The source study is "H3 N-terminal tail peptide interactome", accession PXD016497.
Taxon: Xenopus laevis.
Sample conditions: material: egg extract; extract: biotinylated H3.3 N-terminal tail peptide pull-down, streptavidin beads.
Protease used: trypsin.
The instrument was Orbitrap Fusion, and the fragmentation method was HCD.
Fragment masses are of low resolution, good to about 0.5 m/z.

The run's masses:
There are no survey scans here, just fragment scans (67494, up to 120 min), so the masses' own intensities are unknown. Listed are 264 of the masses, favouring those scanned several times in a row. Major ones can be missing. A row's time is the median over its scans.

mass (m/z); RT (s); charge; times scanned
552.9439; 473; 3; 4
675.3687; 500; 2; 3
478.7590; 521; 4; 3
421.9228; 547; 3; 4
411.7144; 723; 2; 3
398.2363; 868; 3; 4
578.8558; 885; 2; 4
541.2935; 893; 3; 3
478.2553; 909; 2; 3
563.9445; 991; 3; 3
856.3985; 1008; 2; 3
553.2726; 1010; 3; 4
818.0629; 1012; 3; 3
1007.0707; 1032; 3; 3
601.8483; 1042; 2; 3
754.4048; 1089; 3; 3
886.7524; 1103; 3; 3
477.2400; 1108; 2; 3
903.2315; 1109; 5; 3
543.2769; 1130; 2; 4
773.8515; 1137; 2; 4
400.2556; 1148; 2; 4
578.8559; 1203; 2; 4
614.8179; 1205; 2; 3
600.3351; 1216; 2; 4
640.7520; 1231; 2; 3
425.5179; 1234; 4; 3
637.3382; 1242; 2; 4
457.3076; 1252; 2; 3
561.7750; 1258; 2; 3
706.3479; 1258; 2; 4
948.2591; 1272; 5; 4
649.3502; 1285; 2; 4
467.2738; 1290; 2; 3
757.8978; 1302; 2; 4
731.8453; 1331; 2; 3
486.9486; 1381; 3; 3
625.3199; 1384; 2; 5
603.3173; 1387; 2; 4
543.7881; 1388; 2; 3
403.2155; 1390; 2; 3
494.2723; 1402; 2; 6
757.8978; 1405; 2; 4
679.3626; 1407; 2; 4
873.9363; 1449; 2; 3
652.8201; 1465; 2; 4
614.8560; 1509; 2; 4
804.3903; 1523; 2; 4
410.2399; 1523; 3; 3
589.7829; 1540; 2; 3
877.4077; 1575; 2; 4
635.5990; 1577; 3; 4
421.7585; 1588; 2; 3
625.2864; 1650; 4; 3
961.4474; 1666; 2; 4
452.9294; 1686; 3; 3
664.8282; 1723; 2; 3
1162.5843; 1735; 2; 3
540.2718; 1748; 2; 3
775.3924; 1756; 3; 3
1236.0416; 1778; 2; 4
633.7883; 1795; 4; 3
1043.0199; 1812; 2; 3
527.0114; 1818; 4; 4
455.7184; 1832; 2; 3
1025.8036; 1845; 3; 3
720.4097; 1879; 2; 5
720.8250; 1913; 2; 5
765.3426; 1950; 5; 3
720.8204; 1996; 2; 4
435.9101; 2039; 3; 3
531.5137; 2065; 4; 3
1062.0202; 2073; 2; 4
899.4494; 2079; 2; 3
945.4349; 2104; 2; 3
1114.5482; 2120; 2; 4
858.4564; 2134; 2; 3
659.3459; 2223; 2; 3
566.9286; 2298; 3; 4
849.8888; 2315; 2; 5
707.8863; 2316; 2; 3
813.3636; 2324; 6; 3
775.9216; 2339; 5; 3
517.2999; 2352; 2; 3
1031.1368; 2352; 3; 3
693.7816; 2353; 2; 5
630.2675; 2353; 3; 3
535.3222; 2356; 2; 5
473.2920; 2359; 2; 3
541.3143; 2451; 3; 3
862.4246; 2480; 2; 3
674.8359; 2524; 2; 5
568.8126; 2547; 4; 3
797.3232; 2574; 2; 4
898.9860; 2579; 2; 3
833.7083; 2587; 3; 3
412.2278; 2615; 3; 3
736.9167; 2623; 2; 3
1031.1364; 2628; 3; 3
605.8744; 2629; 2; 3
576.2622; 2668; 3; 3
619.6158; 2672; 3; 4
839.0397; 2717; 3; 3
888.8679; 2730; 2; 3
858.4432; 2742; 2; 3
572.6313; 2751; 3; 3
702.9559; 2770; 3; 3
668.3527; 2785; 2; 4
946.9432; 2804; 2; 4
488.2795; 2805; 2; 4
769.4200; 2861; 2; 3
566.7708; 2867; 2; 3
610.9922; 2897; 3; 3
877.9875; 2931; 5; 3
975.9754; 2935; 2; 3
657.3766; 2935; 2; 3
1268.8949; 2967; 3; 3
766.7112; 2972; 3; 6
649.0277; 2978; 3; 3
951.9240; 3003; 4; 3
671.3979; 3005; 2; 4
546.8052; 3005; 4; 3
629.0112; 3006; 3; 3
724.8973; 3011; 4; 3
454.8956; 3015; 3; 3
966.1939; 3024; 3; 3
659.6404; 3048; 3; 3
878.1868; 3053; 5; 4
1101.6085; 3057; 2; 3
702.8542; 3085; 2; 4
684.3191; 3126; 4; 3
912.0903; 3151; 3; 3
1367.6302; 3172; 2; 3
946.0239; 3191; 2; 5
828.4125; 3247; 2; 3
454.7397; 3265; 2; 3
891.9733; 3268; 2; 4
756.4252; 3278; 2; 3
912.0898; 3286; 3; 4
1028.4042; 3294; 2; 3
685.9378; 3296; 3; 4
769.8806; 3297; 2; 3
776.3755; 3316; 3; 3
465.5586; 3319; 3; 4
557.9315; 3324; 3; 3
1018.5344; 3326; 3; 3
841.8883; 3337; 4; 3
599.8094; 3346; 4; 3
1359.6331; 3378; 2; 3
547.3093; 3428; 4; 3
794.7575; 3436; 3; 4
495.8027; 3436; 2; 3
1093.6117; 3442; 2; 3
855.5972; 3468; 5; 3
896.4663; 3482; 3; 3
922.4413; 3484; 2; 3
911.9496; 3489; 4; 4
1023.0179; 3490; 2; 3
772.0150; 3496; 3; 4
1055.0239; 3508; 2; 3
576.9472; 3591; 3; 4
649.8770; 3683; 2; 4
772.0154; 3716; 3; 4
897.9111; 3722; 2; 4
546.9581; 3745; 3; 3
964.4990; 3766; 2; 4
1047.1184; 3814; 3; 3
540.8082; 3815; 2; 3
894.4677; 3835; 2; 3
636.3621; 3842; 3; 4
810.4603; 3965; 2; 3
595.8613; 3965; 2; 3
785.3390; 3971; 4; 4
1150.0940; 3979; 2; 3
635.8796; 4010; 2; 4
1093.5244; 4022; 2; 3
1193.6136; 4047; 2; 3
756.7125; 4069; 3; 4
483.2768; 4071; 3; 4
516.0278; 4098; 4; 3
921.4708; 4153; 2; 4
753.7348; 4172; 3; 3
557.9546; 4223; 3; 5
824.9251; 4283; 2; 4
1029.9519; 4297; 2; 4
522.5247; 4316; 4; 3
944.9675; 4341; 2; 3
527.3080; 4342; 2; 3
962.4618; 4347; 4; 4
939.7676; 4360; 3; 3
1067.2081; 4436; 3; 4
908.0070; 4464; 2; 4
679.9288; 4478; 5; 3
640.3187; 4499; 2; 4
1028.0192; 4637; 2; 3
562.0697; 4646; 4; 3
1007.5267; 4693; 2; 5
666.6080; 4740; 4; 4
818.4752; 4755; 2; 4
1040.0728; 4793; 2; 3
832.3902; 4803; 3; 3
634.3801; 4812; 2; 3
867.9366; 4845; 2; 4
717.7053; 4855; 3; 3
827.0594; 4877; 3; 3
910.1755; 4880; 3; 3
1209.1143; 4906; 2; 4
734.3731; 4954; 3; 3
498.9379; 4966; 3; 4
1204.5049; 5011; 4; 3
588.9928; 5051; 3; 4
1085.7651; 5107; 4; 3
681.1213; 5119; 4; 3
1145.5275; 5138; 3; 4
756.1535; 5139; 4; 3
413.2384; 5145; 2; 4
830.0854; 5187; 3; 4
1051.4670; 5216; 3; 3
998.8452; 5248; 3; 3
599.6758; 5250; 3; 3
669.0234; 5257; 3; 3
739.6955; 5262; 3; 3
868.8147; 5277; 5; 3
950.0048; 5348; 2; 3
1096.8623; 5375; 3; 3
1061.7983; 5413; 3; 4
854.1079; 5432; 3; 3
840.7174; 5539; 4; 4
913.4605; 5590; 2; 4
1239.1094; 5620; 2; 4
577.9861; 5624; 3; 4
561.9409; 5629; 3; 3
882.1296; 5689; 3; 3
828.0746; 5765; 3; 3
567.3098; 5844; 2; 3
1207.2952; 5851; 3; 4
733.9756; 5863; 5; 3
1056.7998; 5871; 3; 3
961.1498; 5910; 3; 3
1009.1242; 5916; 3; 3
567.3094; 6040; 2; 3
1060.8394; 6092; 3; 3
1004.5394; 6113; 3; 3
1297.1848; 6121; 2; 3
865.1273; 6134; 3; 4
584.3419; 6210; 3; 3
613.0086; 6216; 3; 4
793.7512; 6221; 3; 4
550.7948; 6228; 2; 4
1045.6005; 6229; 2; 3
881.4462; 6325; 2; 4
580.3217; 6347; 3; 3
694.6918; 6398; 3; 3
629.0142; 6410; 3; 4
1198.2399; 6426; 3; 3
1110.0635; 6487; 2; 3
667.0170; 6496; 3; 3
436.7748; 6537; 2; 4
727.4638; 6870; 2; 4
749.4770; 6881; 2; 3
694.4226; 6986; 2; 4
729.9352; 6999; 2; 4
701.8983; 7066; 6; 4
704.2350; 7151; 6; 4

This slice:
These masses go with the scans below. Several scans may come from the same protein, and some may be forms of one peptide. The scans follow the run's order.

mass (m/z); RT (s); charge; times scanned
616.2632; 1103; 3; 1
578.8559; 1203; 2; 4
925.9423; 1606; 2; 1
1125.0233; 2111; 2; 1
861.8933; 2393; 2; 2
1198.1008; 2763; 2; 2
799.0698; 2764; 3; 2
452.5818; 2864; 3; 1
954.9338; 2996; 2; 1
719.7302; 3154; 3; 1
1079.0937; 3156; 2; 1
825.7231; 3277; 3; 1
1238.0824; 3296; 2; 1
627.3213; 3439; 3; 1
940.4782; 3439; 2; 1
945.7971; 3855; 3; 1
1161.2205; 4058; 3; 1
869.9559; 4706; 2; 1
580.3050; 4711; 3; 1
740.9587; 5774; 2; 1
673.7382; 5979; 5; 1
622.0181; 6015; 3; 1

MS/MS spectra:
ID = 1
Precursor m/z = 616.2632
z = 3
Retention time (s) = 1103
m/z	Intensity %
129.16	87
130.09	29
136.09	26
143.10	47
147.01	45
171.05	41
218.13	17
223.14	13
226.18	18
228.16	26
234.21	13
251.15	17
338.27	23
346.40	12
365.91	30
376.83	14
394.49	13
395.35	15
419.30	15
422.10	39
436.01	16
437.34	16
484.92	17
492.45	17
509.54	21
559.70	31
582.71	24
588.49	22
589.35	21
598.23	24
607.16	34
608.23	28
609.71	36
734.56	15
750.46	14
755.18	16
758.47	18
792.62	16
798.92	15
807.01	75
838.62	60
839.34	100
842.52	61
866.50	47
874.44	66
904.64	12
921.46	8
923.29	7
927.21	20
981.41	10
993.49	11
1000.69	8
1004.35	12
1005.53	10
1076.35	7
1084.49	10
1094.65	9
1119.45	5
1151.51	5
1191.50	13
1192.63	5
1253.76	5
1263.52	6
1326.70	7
Proposed sequence: none found

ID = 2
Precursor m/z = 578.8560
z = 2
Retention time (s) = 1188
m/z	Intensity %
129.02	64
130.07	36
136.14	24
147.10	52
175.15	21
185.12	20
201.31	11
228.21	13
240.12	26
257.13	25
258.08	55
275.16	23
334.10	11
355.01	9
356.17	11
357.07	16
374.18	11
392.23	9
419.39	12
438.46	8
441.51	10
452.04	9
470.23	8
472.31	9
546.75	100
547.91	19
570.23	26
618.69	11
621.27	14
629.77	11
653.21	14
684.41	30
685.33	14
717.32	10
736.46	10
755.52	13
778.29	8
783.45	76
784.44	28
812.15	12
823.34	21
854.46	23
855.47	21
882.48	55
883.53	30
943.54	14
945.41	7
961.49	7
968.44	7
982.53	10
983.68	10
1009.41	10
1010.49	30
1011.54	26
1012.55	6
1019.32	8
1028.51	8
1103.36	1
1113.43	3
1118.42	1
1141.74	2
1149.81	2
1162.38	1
Proposed sequence: IRELTAVVQK, probability 45%; QNTVIQVVKK, probability 5%; something else, probability 50%
Different peptides fit this precursor.
Annotated peaks for the first candidate:
- 783.45: b7
- 129.02: y1-H2O
- 882.48: b8
- 147.10: y1
- 883.53: b8 isotope
- 1010.49: b9
- 684.41: b6
- 784.44: b7 isotope
- 257.13: y2-H2O
- 275.16: y2
- 685.33: b6 isotope
- 356.17: y3-H2O
- 374.18: y3
- 392.23: b7++

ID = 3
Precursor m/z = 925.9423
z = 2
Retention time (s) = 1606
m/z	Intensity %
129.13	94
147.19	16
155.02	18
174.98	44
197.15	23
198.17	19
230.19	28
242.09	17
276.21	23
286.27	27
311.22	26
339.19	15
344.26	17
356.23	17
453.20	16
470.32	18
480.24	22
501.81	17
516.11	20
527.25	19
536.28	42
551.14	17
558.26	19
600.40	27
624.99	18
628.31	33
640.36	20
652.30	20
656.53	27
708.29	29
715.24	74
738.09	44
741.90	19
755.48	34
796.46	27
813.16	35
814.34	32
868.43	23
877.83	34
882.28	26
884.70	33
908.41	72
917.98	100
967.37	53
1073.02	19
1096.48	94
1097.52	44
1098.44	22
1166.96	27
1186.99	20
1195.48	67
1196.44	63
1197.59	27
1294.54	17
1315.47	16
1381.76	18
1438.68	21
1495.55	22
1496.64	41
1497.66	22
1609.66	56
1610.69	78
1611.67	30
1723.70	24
Proposed sequence: KINGGSVVEMQGDEMTR, probability 99%
Source protein: Isocitrate dehydrogenase [NADP] (idh1.S, A0A1L8EPX4)
Annotated peaks:
- 1096.48: y9
- 1195.48: y10
- 1196.44: y10 isotope
- 1609.66: y15
- 967.37: y8
- 174.98: y1
- 1097.52: y9 isotope
- 536.28: y4
- 755.48: b8
- 708.29: y6
- 796.46: y15-H2O++
- 656.53: b7
- 276.21: y2
- 1495.55: y14
- 1438.68: y13
- 1381.76: y12
- 470.32: b5
- 242.09: b2
- 356.23: b3
- 1294.54: y11
- 453.20: b5-NH3
- 339.19: b3-NH3

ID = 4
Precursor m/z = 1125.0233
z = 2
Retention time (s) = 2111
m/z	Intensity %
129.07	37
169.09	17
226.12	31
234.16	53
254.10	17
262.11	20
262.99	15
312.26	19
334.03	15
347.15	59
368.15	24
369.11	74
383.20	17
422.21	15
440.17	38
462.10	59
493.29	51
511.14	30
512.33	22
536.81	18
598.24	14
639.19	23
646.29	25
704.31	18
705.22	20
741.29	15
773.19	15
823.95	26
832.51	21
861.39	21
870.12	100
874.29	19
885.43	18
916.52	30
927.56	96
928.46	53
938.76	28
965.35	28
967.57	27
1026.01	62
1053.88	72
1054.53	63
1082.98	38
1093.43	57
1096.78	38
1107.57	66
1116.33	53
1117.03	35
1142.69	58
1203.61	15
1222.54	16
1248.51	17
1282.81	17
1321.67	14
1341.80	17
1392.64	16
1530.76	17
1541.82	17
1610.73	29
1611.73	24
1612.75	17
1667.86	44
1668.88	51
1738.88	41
Proposed sequence: AAGPVDAGPEYQKEMNEDISK, probability 99%
Source protein: ATP synthase-coupling factor 6, mitochondrial (atp5pf.L, Q6PG55)
Annotated peaks:
- 870.12: y15++
- 927.56: y16++
- 1053.88: y19++
- 462.10: y4
- 347.15: y3
- 1093.43: y9
- 1116.33: prec-H2O++
- 234.16: y2
- 493.29: b6-H2O
- 1668.88: y14 isotope
- 1667.86: y14
- 1738.88: y15
- 129.07: y1-H2O
- 511.14: b6
- 1610.73: y13
- 965.35: y8
- 1611.73: y13 isotope
- 368.15: a5
- 639.19: b8
- 705.22: y6
- 1203.61: y10-H2O

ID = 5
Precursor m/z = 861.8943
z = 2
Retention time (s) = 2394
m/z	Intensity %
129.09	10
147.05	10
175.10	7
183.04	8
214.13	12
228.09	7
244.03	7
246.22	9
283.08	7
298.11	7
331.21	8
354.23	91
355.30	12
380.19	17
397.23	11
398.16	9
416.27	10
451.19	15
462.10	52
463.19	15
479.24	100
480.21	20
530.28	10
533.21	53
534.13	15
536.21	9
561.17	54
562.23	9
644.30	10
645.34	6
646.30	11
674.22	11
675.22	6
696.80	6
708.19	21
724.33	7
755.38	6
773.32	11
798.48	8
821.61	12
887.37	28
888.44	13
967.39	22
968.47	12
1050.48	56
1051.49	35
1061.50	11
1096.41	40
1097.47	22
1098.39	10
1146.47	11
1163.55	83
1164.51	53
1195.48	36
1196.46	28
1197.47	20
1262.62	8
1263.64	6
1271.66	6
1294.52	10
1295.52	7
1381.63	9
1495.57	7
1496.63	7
Compared with scan 3, this peptide measures about 128.10 Da lighter. The peaks in common include scan 3's y4, y6, y8, y9, y10, y11, y12 and y14. Moved by the same mass: that scan's b3 to 228.09 (b2 here).
Proposed sequence: INGGSVVEMQGDEMTR, probability 90%
Source protein: Isocitrate dehydrogenase [NADP] (idh1.S, A0A1L8EPX4)
Annotated peaks:
- 1096.41: y9
- 1195.48: y10
- 887.37: b9
- 1196.46: y10 isotope
- 967.39: y8
- 1097.47: y9 isotope
- 708.19: y6
- 888.44: b9 isotope
- 968.47: y8 isotope
- 1294.52: y11
- 536.21: y4
- 1381.63: y12
- 1295.52: y11 isotope
- 1496.63: y14 isotope
- 175.10: y1
- 1495.57: y14
- 228.09: b2

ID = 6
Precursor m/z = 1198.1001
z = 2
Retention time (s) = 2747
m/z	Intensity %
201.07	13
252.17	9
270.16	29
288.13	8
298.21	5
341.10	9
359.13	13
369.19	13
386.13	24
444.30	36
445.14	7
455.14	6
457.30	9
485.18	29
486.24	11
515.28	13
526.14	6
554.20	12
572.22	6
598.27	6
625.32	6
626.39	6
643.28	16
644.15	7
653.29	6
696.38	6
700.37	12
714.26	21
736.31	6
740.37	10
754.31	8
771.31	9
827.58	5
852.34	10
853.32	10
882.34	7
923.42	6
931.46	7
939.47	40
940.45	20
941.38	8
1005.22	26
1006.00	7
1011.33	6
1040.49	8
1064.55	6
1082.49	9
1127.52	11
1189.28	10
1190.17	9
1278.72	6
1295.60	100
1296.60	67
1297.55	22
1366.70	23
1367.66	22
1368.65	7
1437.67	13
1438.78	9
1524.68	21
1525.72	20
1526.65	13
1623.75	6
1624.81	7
Proposed sequence: LSSVPCGGAVSAAPASTPAAGGAAPAEK, probability 99%
Source protein: Large ribosomal subunit protein P2 (XELAEV_18011978mg, A0A974HXZ6)
Annotated peaks:
- 1295.60: y15
- 1296.60: y15 isotope
- 939.47: y11
- 444.30: y4
- 270.16: b3-H2O
- 1005.22: y24++
- 1366.70: y16
- 1367.66: y16 isotope
- 1524.68: y18
- 1525.72: y18 isotope
- 643.28: y7
- 1437.67: y17
- 201.07: b2
- 369.19: b4-H2O
- 515.28: y5
- 359.13: a4
- 700.37: y8
- 1127.52: y13
- 1189.28: prec-H2O++
- 1082.49: b13-H2O
- 1438.78: y17 isotope
- 771.31: y9
- 754.31: b9-H2O or y9-NH3
- 288.13: b3
- 1040.49: y12
- 1624.81: b19
- 445.14: y4 isotope
- 1623.75: y19
- 625.32: y7-H2O
- 1278.72: y15-NH3
- 1011.33: b12-H2O

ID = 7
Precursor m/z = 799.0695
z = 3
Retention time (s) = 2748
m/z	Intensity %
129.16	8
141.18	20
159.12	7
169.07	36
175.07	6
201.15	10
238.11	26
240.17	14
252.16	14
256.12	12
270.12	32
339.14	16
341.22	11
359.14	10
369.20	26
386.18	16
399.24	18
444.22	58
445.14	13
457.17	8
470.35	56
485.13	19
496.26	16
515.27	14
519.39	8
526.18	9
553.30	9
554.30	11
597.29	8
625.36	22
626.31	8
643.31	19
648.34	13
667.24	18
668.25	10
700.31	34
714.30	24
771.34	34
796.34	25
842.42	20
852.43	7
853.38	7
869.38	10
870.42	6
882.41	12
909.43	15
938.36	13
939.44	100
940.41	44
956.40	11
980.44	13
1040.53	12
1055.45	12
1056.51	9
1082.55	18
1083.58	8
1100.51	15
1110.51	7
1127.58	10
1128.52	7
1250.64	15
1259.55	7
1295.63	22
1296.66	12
Same neutral mass as scan 6, at another charge and at about the same time. Recurring here: scan 6's y5, y7, y8, y9, y11, y12, y13 and y15.
Proposed sequence: LSSVPCGGAVSAAPASTPAAGGAAPAEK, probability 90%
Source protein: Large ribosomal subunit protein P2 (XELAEV_18011978mg, A0A974HXZ6)
Annotated peaks:
- 939.44: y11
- 444.22: y4
- 470.35: y11++
- 940.41: y11 isotope
- 700.31: y8
- 771.34: y9
- 270.12: b3-H2O
- 369.20: b4-H2O
- 1295.63: y15
- 842.42: y10
- 643.31: y7
- 1082.55: b13-H2O
- 386.18: y9++
- 1100.51: b13
- 1250.64: b15-H2O
- 515.27: y5
- 445.14: y4 isotope
- 648.34: y15++
- 1296.66: y15 isotope
- 1040.53: y12
- 956.40: y23++
- 1127.58: y13
- 201.15: b2
- 129.16: y1-H2O
- 1083.58: b13-H2O isotope
- 1128.52: y13 isotope
- 1110.51: y13-NH3

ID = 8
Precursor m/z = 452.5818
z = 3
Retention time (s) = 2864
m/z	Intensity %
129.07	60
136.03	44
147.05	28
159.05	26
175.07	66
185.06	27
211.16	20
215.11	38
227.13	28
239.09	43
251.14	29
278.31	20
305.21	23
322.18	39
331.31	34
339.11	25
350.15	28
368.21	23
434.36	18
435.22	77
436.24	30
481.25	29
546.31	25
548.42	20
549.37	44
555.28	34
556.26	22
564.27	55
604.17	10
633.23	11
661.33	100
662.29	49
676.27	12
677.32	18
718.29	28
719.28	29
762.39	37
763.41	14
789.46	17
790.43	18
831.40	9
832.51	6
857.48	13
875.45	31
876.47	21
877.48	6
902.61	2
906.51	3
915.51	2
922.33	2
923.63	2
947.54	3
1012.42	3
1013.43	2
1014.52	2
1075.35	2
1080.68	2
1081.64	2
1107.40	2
Proposed sequence: LETHLTPEIFR, probability 99%
Source protein: ATP-dependent RNA helicase A protein (dhx9, Q68FK8)
Annotated peaks:
- 661.33: y5
- 435.22: y3
- 175.07: y1
- 564.27: y4
- 662.29: y5 isotope
- 322.18: y2
- 215.11: a2
- 762.39: y6
- 331.31: y5++
- 875.45: y7
- 436.24: y3 isotope
- 481.25: b4
- 339.11: b6-H2O++
- 546.31: y4-H2O
- 305.21: y2-NH3
- 876.47: y7 isotope
- 548.42: y9-H2O++
- 677.32: b6-H2O
- 763.41: y6 isotope
- 857.48: y7-H2O
- 1012.42: y8
- 1013.43: y8 isotope

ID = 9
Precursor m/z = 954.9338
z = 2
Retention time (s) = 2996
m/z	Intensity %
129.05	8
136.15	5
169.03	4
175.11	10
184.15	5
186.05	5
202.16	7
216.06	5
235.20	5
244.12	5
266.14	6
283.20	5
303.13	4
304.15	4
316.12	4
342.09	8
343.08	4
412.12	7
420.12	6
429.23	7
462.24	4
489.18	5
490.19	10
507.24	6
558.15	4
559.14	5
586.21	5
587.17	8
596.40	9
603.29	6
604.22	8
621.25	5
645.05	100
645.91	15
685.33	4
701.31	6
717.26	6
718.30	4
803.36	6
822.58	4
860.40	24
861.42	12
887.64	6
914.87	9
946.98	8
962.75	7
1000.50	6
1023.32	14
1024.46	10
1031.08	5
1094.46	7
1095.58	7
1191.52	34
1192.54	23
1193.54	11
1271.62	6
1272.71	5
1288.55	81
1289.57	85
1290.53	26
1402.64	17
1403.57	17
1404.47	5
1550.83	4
Proposed sequence: SNTGFNPPAYGGGAQWER, probability 99%
Source protein: ATP-dependent RNA helicase A protein (dhx9, Q68FK8)
Annotated peaks:
- 645.05: y12++
- 1288.55: y12
- 1191.52: y11
- 860.40: y8
- 1192.54: y11 isotope
- 1402.64: y13
- 1403.57: y13 isotope
- 1023.32: y9
- 861.42: y8 isotope
- 175.11: y1
- 1024.46: y9 isotope
- 490.19: y3 or b5-NH3
- 596.40: y11++
- 587.17: y11-H2O++
- 342.09: b4-H2O
- 604.22: b6-NH3
- 1094.46: y10
- 202.16: b2
- 603.29: b6-H2O
- 507.24: b5
- 701.31: b7-NH3
- 1271.62: y12-NH3
- 803.36: y7
- 621.25: b6
- 136.15: imm Y
- 1272.71: y12-NH3 isotope
- 184.15: b2-H2O
- 489.18: b5-H2O
- 718.30: b7
- 304.15: y2
- 303.13: b3

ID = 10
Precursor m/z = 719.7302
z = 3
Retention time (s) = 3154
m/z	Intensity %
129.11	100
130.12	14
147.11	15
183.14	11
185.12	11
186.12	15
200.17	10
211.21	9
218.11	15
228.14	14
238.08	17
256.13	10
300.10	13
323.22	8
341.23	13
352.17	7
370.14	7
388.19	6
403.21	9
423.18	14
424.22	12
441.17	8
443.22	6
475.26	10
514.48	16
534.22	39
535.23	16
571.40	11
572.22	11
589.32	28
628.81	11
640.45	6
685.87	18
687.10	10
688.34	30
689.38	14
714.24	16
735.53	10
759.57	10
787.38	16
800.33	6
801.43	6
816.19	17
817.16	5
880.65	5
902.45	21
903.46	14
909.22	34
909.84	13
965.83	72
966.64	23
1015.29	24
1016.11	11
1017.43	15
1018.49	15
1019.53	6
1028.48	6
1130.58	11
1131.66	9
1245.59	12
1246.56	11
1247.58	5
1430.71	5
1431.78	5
Proposed sequence: KVIGELSGKDLDDVVNSGLAK, probability 99%
Source protein: Large ribosomal subunit protein P2 (XELAEV_18011978mg, A0A974HXZ6)
Annotated peaks:
- 129.11: y1-H2O
- 965.83: y19++
- 909.22: y18++
- 688.34: y7
- 589.32: y6
- 1015.29: y20++
- 902.45: y9
- 685.87: b13++
- 238.08: y5++
- 816.19: y16++
- 787.38: y8
- 514.48: b10++
- 1017.43: y10
- 218.11: y2
- 147.11: y1
- 228.14: b2
- 689.38: y7 isotope
- 903.46: y9 isotope
- 341.23: b3
- 1245.59: y12
- 628.81: b12++
- 1130.58: y11
- 1246.56: y12 isotope
- 759.57: y15++
- 735.53: b14++
- 475.26: y5
- 211.21: b2-NH3
- 1131.66: y11 isotope
- 323.22: b3-H2O
- 388.19: y4
- 640.45: b6
- 1430.71: y14
- 880.65: y17++
- 1431.78: y14 isotope

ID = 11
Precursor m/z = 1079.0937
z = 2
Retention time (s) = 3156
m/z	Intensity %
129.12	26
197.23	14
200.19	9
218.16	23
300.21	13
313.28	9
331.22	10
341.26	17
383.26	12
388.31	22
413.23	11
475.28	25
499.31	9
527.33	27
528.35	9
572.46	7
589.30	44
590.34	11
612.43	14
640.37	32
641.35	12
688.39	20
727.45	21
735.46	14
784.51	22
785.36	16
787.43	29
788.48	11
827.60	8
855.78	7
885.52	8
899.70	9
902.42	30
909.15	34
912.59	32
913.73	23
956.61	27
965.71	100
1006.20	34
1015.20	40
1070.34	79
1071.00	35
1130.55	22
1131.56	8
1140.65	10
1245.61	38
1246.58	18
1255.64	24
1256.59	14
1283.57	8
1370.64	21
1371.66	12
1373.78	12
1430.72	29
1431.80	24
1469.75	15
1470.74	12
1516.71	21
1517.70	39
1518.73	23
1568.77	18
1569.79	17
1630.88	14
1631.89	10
The same neutral mass as scan 10, in a different charge state and at about the same time. Recurring here: that scan's y8, y9, y11, y12, y14, y18++, y19++ and y20++.
Proposed sequence: KVIGELSGKDLDDVVNSGLAK, probability 99%
Source protein: Large ribosomal subunit protein P2 (XELAEV_18011978mg, A0A974HXZ6)
Annotated peaks:
- 965.71: y19++
- 1070.34: prec-H2O++
- 589.30: y6
- 1015.20: y20++
- 1517.70: y15
- 1245.61: y12
- 1071.00: prec-NH3++
- 909.15: y18++
- 1006.20: b20++ or y20-H2O++
- 640.37: b6
- 912.59: b9
- 902.42: y9
- 787.43: y8
- 1430.72: y14
- 527.33: b5
- 956.61: y19-H2O++
- 129.12: y1-H2O
- 475.28: y5
- 1431.80: y14 isotope
- 1255.64: b12
- 913.73: b9 isotope
- 1518.73: y15 isotope
- 218.16: y2
- 388.31: y4
- 1130.55: y11
- 784.51: b8
- 1370.64: b13
- 727.45: b7
- 688.39: y7
- 1568.77: b15
- 1246.58: y12 isotope
- 341.26: b3
- 1569.79: b15 isotope
- 1469.75: b14
- 1630.88: y16
- 1256.59: b12 isotope
- 612.43: a6
- 735.46: b14++
- 1371.66: b13 isotope
- 641.35: b6 isotope
- 1373.78: y13
- 1470.74: b14 isotope
- 590.34: y6 isotope
- 788.48: y8 isotope
- 331.22: y3
- 1631.89: y16 isotope
- 1140.65: b11
- 313.28: a3
- 200.19: a2
- 528.35: b5 isotope
- 499.31: a5
- 1131.56: y11 isotope
- 572.46: y6-NH3

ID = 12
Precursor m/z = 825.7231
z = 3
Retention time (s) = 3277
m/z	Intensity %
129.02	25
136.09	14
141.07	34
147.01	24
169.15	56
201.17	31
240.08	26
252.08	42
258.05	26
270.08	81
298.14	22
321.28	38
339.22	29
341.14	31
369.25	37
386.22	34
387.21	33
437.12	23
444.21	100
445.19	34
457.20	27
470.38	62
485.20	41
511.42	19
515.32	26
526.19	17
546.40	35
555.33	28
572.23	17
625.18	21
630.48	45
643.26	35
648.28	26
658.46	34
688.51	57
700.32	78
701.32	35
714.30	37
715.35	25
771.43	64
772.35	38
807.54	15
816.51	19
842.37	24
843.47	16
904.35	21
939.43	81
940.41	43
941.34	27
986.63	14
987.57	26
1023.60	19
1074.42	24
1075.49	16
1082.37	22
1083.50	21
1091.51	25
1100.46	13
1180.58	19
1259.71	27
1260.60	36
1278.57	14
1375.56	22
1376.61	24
Against scan 7, the neutral mass is about 79.96 Da heavier. Recurring here: that scan's y5, y7, y8, y9, y9++, y10, y11 and y11++. Shifted by that mass, divided by the ion's charge: that scan's y15 to 1375.56, y15++ to 688.51.
Proposed sequence: LSSVPCGGAVSAAPAST[+79.9663]PAAGGAAPAEK, probability 80%; LSSVPCGGAVSAAPAS[+79.9663]TPAAGGAAPAEK, probability 20%
Localization is not certain.
Source protein: Large ribosomal subunit protein P2 (XELAEV_18011978mg, A0A974HXZ6)
Annotated peaks for the first candidate:
- 444.21: y4
- 270.08: b3-H2O
- 939.43: y11
- 700.32: y8
- 771.43: y9
- 470.38: y11++
- 688.51: y15++
- 940.41: y11 isotope
- 643.26: y7
- 445.19: y4 isotope
- 386.22: y9++
- 201.17: b2
- 555.33: y13-H3PO4++
- 515.32: y5
- 987.57: y23-H2O++
- 258.05: y2-H2O or y5++
- 129.02: y1-H2O
- 1091.51: b26-H2O++
- 842.37: y10
- 147.01: y1
- 1375.56: y15
- 1180.58: y14-H3PO4
- 843.47: y10 isotope
- 1278.57: y14
- 1100.46: b13 or b26++

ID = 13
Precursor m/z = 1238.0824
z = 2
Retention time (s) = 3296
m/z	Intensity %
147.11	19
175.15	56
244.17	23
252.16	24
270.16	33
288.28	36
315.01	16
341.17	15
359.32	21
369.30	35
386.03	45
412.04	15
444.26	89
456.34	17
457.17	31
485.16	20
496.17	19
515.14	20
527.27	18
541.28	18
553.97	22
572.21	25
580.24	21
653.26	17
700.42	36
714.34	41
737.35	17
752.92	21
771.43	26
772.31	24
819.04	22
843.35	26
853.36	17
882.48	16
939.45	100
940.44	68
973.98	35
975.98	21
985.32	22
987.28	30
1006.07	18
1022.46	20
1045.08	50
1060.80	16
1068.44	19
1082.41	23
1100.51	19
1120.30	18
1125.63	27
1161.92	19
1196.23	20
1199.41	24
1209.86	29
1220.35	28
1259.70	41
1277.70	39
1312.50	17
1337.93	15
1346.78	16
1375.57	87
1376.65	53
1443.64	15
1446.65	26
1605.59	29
Against scan 7, the neutral mass is about 79.96 Da heavier. Shared peaks include scan 7's b13, y4, y8, y9 and y11. Moved by the same mass: that scan's y15 to 1375.57.
Proposed sequence: LSSVPCGGAVSAAPAST[+79.9663]PAAGGAAPAEK, probability 80%; LSSVPCGGAVSAAPAS[+79.9663]TPAAGGAAPAEK, probability 5%
Localization is not certain.
Source protein: Large ribosomal subunit protein P2 (XELAEV_18011978mg, A0A974HXZ6)
Annotated peaks for the first candidate:
- 939.45: y11
- 444.26: y4
- 1375.57: y15
- 940.44: y11 isotope
- 1376.65: y15 isotope
- 1045.08: y24++
- 1277.70: y15-H3PO4
- 288.28: b3
- 700.42: y8
- 369.30: b4-H2O
- 270.16: b3-H2O
- 1446.65: y16
- 771.43: y9
- 359.32: a4
- 1022.46: y12-H3PO4
- 147.11: y1
- 1100.51: b13
- 853.36: b10-H2O
- 456.34: a5

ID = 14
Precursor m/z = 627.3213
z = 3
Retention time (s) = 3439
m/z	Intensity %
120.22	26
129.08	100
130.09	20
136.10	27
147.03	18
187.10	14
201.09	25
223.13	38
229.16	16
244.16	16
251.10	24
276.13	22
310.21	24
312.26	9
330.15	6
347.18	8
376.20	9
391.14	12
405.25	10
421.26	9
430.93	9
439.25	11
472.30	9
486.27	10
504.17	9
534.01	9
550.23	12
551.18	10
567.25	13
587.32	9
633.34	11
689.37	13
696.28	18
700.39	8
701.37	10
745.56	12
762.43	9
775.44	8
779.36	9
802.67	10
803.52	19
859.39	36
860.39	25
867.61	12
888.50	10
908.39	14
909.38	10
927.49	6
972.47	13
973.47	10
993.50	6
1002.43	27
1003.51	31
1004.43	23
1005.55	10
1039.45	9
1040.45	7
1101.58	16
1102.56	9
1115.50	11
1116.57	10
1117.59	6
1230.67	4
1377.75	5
Proposed sequence: FKDIFQEIYEKEYK, probability 99%
Source protein: Isocitrate dehydrogenase [NADP] (idh1.S, A0A1L8EPX4)
Annotated peaks:
- 129.08: y1-H2O
- 859.39: y6
- 1003.51: b8-H2O
- 136.10: imm Y
- 860.39: y6 isotope
- 310.21: y2
- 1004.43: b8-H2O isotope
- 276.13: b2
- 147.03: y1
- 696.28: y5
- 1101.58: y8
- 908.39: b7
- 972.47: y7
- 567.25: y4
- 745.56: y11++
- 867.61: b13++
- 391.14: b3
- 550.23: y4-NH3
- 633.34: b5-H2O
- 439.25: y3
- 486.27: b4-H2O
- 973.47: y7 isotope
- 779.36: b6
- 504.17: b4
- 762.43: b6-NH3
- 1102.56: y8 isotope
- 993.50: a8

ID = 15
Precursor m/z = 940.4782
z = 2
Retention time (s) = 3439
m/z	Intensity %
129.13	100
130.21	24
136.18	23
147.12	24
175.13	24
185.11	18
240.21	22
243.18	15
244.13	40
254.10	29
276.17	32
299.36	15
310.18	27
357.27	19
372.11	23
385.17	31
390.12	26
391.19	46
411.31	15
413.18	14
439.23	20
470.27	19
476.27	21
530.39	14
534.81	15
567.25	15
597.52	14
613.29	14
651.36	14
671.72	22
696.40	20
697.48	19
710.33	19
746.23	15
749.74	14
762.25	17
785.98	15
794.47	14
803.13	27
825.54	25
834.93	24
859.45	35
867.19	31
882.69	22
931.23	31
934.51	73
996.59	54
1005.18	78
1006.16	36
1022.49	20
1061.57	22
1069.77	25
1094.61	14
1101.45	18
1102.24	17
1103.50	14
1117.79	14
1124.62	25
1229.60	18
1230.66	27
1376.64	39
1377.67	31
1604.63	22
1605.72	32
Same neutral mass as scan 14, at another charge and at about the same time. Shared peaks include that scan's b3, y1, y2, y3, y4, y5, y6 and y8.
Proposed sequence: FKDIFQEIYEKEYK, probability 99%
Source protein: Isocitrate dehydrogenase [NADP] (idh1.S, A0A1L8EPX4)
Annotated peaks:
- 129.13: y1-H2O
- 391.19: b3
- 1376.64: y10
- 859.45: y6
- 276.17: b2
- 931.23: prec-H2O++
- 1377.67: y10 isotope
- 867.19: y13++
- 310.18: y2
- 803.13: y12++
- 147.12: y1
- 136.18: imm Y
- 476.27: a4
- 696.40: y5
- 439.23: y3
- 1101.45: y8
- 1229.60: y9
- 762.25: b6-NH3
- 567.25: y4
- 785.98: b12++
- 651.36: b5

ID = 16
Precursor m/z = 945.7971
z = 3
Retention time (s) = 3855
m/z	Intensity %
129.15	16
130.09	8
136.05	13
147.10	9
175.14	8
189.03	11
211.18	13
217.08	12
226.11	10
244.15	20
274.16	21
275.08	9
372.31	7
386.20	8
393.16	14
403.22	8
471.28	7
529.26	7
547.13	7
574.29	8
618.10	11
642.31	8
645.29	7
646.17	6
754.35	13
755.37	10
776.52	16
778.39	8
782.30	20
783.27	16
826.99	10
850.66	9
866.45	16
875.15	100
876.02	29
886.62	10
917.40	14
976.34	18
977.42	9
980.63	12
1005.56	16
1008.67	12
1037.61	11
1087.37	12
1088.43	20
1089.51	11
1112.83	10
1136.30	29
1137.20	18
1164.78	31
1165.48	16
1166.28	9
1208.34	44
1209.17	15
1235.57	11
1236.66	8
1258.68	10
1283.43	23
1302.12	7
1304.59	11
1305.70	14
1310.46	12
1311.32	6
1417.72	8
Proposed sequence: SEGFSGPTGGPLPPHLSLQAESSGAAPMR, probability 99%
Source protein: ATP-dependent RNA helicase A protein (dhx9, Q68FK8)
Annotated peaks:
- 875.15: y17++
- 1208.34: y25++
- 1164.78: y24++
- 1136.30: y23++
- 274.16: b3
- 976.34: y10
- 776.52: y8
- 217.08: b2
- 1008.67: y20++
- 1310.46: y27++
- 189.03: a2
- 1304.59: y13
- 977.42: y10 isotope
- 175.14: y1
- 1417.72: y14
- 386.20: y3-NH3
- 547.13: b6-H2O
- 645.29: b7-NH3

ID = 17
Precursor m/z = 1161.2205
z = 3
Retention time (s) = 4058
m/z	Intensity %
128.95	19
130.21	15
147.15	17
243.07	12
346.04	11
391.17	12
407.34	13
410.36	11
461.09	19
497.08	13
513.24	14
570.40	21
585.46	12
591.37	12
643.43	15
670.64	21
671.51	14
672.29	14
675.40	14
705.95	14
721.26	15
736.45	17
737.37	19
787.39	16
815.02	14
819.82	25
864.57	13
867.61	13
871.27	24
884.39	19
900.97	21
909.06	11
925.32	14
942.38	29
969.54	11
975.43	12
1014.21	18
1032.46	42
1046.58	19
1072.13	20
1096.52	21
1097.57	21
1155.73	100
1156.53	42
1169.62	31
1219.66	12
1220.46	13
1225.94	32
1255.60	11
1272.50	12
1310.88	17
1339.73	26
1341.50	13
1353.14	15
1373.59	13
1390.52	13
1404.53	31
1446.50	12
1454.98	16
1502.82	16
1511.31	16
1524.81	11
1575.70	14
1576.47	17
Proposed sequence: REEQEAQATLESEEVDLNAGLHGNWTLENAK, probability 99%
Source protein: ATP-dependent RNA helicase A protein (dhx9, Q68FK8)
Annotated peaks:
- 1032.46: y9
- 1225.94: b22++
- 1169.62: y10
- 1404.53: b25++
- 942.38: b8
- 1339.73: y12
- 819.82: y15++
- 871.27: b7
- 1072.13: b19++
- 128.95: a1 or y1-H2O
- 461.09: y4
- 1046.58: y19-H2O++
- 147.15: y1
- 1454.98: b26++
- 1511.31: b27++
- 643.43: b11++
- 675.40: y6
- 1575.70: b28++
- 925.32: b8-NH3
- 705.95: y13++
- 1220.46: y22++
- 975.43: y8
- 1524.81: y14

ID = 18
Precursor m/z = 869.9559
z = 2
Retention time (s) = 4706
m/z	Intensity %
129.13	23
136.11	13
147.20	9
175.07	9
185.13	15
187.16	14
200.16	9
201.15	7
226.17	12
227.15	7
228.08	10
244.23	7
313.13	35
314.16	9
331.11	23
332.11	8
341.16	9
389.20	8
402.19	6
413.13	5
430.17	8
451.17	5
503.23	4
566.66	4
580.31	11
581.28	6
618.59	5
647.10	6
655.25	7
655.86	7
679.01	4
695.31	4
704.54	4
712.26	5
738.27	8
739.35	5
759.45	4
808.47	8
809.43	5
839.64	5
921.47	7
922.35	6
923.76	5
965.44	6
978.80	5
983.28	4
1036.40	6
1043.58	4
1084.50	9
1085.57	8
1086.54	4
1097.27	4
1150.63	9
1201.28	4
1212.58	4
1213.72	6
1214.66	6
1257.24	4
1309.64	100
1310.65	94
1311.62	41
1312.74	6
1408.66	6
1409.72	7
Proposed sequence: TTQVPQYILDEYIR, probability 99%
Source protein: ATP-dependent RNA helicase A protein (dhx9, Q68FK8)
Annotated peaks:
- 1309.64: y10
- 1310.65: y10 isotope
- 313.13: b3-H2O
- 331.11: b3
- 185.13: b2-H2O
- 136.11: imm Y
- 580.31: y4
- 1084.50: y8
- 175.07: y1 or a2
- 430.17: b4
- 808.47: y6
- 655.25: b6
- 921.47: y7
- 1409.72: y11 isotope
- 1408.66: y11
- 402.19: a4
- 451.17: y3
- 413.13: b4-NH3
- 695.31: y5
- 1212.58: y9

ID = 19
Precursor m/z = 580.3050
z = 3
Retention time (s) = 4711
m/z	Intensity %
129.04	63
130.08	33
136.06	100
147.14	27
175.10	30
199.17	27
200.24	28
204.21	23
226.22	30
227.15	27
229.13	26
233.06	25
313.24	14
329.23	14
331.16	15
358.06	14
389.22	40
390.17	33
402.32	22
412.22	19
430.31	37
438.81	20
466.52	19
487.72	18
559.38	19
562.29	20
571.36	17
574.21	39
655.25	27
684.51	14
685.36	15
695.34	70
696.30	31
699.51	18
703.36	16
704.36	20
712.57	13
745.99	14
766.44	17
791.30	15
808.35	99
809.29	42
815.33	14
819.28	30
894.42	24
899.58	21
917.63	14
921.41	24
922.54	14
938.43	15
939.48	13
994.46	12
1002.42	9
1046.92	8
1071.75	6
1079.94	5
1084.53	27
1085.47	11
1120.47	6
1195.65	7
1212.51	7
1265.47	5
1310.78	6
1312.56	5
Same neutral mass as scan 18, at another charge and at about the same time. The peaks in common include scan 18's b3, b4, y5, y6, y7, y8 and y9.
Proposed sequence: TTQVPQYILDEYIR, probability 99%
Source protein: ATP-dependent RNA helicase A protein (dhx9, Q68FK8)
Annotated peaks:
- 136.06: imm Y
- 808.35: y6
- 695.34: y5
- 809.29: y6 isotope
- 574.21: prec-H2O+++
- 430.31: b4
- 696.30: y5 isotope
- 175.10: y1
- 226.22: y3++
- 819.28: y13++
- 655.25: b6 or y10++
- 1084.53: y8
- 921.41: y7
- 562.29: y4-H2O
- 466.52: b8++
- 412.22: b4-H2O
- 571.36: b10-H2O++
- 331.16: b3
- 791.30: y6-NH3
- 922.54: y7 isotope
- 1085.47: y8 isotope
- 1195.65: y9-NH3
- 1212.51: y9

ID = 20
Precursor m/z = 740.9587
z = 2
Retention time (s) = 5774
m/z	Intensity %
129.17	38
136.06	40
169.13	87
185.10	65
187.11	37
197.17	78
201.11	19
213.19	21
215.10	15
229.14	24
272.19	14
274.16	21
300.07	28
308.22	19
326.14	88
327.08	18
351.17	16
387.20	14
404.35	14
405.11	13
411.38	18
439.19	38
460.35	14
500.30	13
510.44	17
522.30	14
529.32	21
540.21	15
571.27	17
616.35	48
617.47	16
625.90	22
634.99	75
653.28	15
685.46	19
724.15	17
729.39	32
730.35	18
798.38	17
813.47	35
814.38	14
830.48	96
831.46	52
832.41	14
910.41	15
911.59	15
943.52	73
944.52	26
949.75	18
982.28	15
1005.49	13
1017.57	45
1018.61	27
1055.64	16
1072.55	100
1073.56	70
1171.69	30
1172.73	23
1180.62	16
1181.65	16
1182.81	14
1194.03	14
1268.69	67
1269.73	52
Proposed sequence: IVPVEITISLLQR, probability 99%
Source protein: UMP-CMP kinase (cmpk1, Q7ZX23)
Annotated peaks:
- 1072.55: y9
- 830.48: y7
- 634.99: y11++
- 943.52: y8
- 1073.56: y9 isotope
- 1268.69: y11
- 185.10: a2
- 831.46: y7 isotope
- 1269.73: y11 isotope
- 616.35: y5
- 729.39: y6
- 1171.69: y10
- 944.52: y8 isotope
- 1172.73: y10 isotope
- 529.32: y4
- 213.19: b2
- 730.35: y6 isotope
- 617.47: y5 isotope

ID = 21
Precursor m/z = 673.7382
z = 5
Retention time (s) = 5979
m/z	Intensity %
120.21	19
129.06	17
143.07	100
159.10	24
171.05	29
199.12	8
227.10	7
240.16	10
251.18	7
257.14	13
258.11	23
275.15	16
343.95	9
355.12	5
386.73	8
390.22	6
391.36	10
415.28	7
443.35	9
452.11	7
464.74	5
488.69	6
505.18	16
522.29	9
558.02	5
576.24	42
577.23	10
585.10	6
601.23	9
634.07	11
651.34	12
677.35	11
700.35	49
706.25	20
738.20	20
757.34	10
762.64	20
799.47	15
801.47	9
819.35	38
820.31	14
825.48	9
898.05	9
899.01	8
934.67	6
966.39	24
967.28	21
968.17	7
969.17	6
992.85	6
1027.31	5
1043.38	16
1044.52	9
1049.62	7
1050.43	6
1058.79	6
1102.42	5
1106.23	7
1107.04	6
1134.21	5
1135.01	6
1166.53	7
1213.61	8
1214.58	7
Proposed sequence: AVFTGHSAVVEDVAWHLLHESLFGSVADDQK, probability 98%
Source protein: Histone-binding protein RBBP7 (rbbp7, Q8AVH1)
Annotated peaks:
- 143.07: a2
- 700.35: b7
- 576.24: y5
- 819.35: y8
- 171.05: b2
- 159.10: imm W
- 966.39: y9
- 258.11: y2-NH3
- 762.64: b21+++
- 129.06: y1-H2O
- 275.15: y2
- 505.18: y4
- 799.47: y21+++
- 820.31: y8 isotope
- 257.14: y2-H2O
- 577.23: y5 isotope
- 1213.61: b12
- 1166.53: y11
- 1214.58: b12 isotope
- 390.22: y3
- 1134.21: y20++

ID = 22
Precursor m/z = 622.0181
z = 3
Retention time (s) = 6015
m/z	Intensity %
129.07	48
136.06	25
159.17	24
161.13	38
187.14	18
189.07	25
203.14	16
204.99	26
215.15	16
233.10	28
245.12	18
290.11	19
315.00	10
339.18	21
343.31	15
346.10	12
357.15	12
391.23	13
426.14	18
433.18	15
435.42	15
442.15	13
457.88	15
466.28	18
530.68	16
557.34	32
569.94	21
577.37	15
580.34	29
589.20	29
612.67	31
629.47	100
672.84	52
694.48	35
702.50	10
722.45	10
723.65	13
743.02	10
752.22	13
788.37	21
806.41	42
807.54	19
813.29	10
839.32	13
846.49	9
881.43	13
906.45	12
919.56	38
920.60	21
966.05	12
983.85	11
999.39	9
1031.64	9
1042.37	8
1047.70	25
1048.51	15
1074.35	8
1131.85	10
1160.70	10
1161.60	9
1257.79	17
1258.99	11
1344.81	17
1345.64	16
Proposed sequence: GMTMVSPLQLLLFASKK, probability 99%
Source protein: ATP-dependent RNA helicase A protein (dhx9, Q68FK8)
Annotated peaks:
- 629.47: y11++
- 672.84: y12++
- 129.07: y1-H2O
- 806.41: y7
- 919.56: y8
- 161.13: a2
- 580.34: y5
- 589.20: b6-H2O
- 189.07: b2
- 1047.70: y9
- 920.60: y8 isotope
- 807.54: y7 isotope
- 290.11: b3
- 1257.79: y11
- 1344.81: y12
- 1345.64: y12 isotope
- 577.37: b11-H2O++
- 1048.51: y9 isotope
- 433.18: y4
- 752.22: b14++
- 1160.70: y10
- 743.02: b14-H2O++
- 722.45: y13++
- 1161.60: y10 isotope

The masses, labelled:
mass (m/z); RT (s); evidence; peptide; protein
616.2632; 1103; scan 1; unknown; -
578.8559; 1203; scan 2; IRELTAVVQK (only a guess); -
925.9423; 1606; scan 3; KINGGSVVEMQGDEMTR; idh1.S
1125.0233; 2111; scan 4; AAGPVDAGPEYQKEMNEDISK; atp5pf.L
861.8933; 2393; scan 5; INGGSVVEMQGDEMTR; idh1.S
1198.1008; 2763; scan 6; LSSVPCGGAVSAAPASTPAAGGAAPAEK; Large ribosomal subunit protein P2 (A0A974HXZ6)
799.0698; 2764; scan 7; LSSVPCGGAVSAAPASTPAAGGAAPAEK; Large ribosomal subunit protein P2 (A0A974HXZ6)
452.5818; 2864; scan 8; LETHLTPEIFR; dhx9
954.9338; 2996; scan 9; SNTGFNPPAYGGGAQWER; dhx9
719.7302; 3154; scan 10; KVIGELSGKDLDDVVNSGLAK; Large ribosomal subunit protein P2 (A0A974HXZ6)
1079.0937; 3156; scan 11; KVIGELSGKDLDDVVNSGLAK; Large ribosomal subunit protein P2 (A0A974HXZ6)
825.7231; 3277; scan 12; LSSVPCGGAVSAAPAST[+79.9663]PAAGGAAPAEK (site uncertain); Large ribosomal subunit protein P2 (A0A974HXZ6)
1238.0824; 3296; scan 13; LSSVPCGGAVSAAPAST[+79.9663]PAAGGAAPAEK (site uncertain); Large ribosomal subunit protein P2 (A0A974HXZ6)
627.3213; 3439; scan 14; FKDIFQEIYEKEYK; idh1.S
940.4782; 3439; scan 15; FKDIFQEIYEKEYK; idh1.S
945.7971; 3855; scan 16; SEGFSGPTGGPLPPHLSLQAESSGAAPMR; dhx9
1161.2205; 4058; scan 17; REEQEAQATLESEEVDLNAGLHGNWTLENAK; dhx9
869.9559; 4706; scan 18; TTQVPQYILDEYIR; dhx9
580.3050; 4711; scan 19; TTQVPQYILDEYIR; dhx9
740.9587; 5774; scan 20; IVPVEITISLLQR; cmpk1
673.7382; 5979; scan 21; AVFTGHSAVVEDVAWHLLHESLFGSVADDQK; rbbp7
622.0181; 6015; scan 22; GMTMVSPLQLLLFASKK; dhx9

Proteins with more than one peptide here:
- Scans 3, 5, 14 and 15: 3 peptides of Isocitrate dehydrogenase [NADP] (idh1.S, A0A1L8EPX4). These scans cover residues 4-20 and 223-236 of its 415 residues.
- Scans 6, 7, 10, 11, 12 and 13: 2 peptides of Large ribosomal subunit protein P2 (XELAEV_18011978mg, A0A974HXZ6). These scans cover residues 65-113 of its 135 residues.
- Scans 8, 9, 16, 17, 18, 19 and 22: 6 peptides of ATP-dependent RNA helicase A protein (dhx9, Q68FK8). These scans cover residues 98-144, 155-185, 420-433, 787-797 and 1060-1076 of its 1262 residues.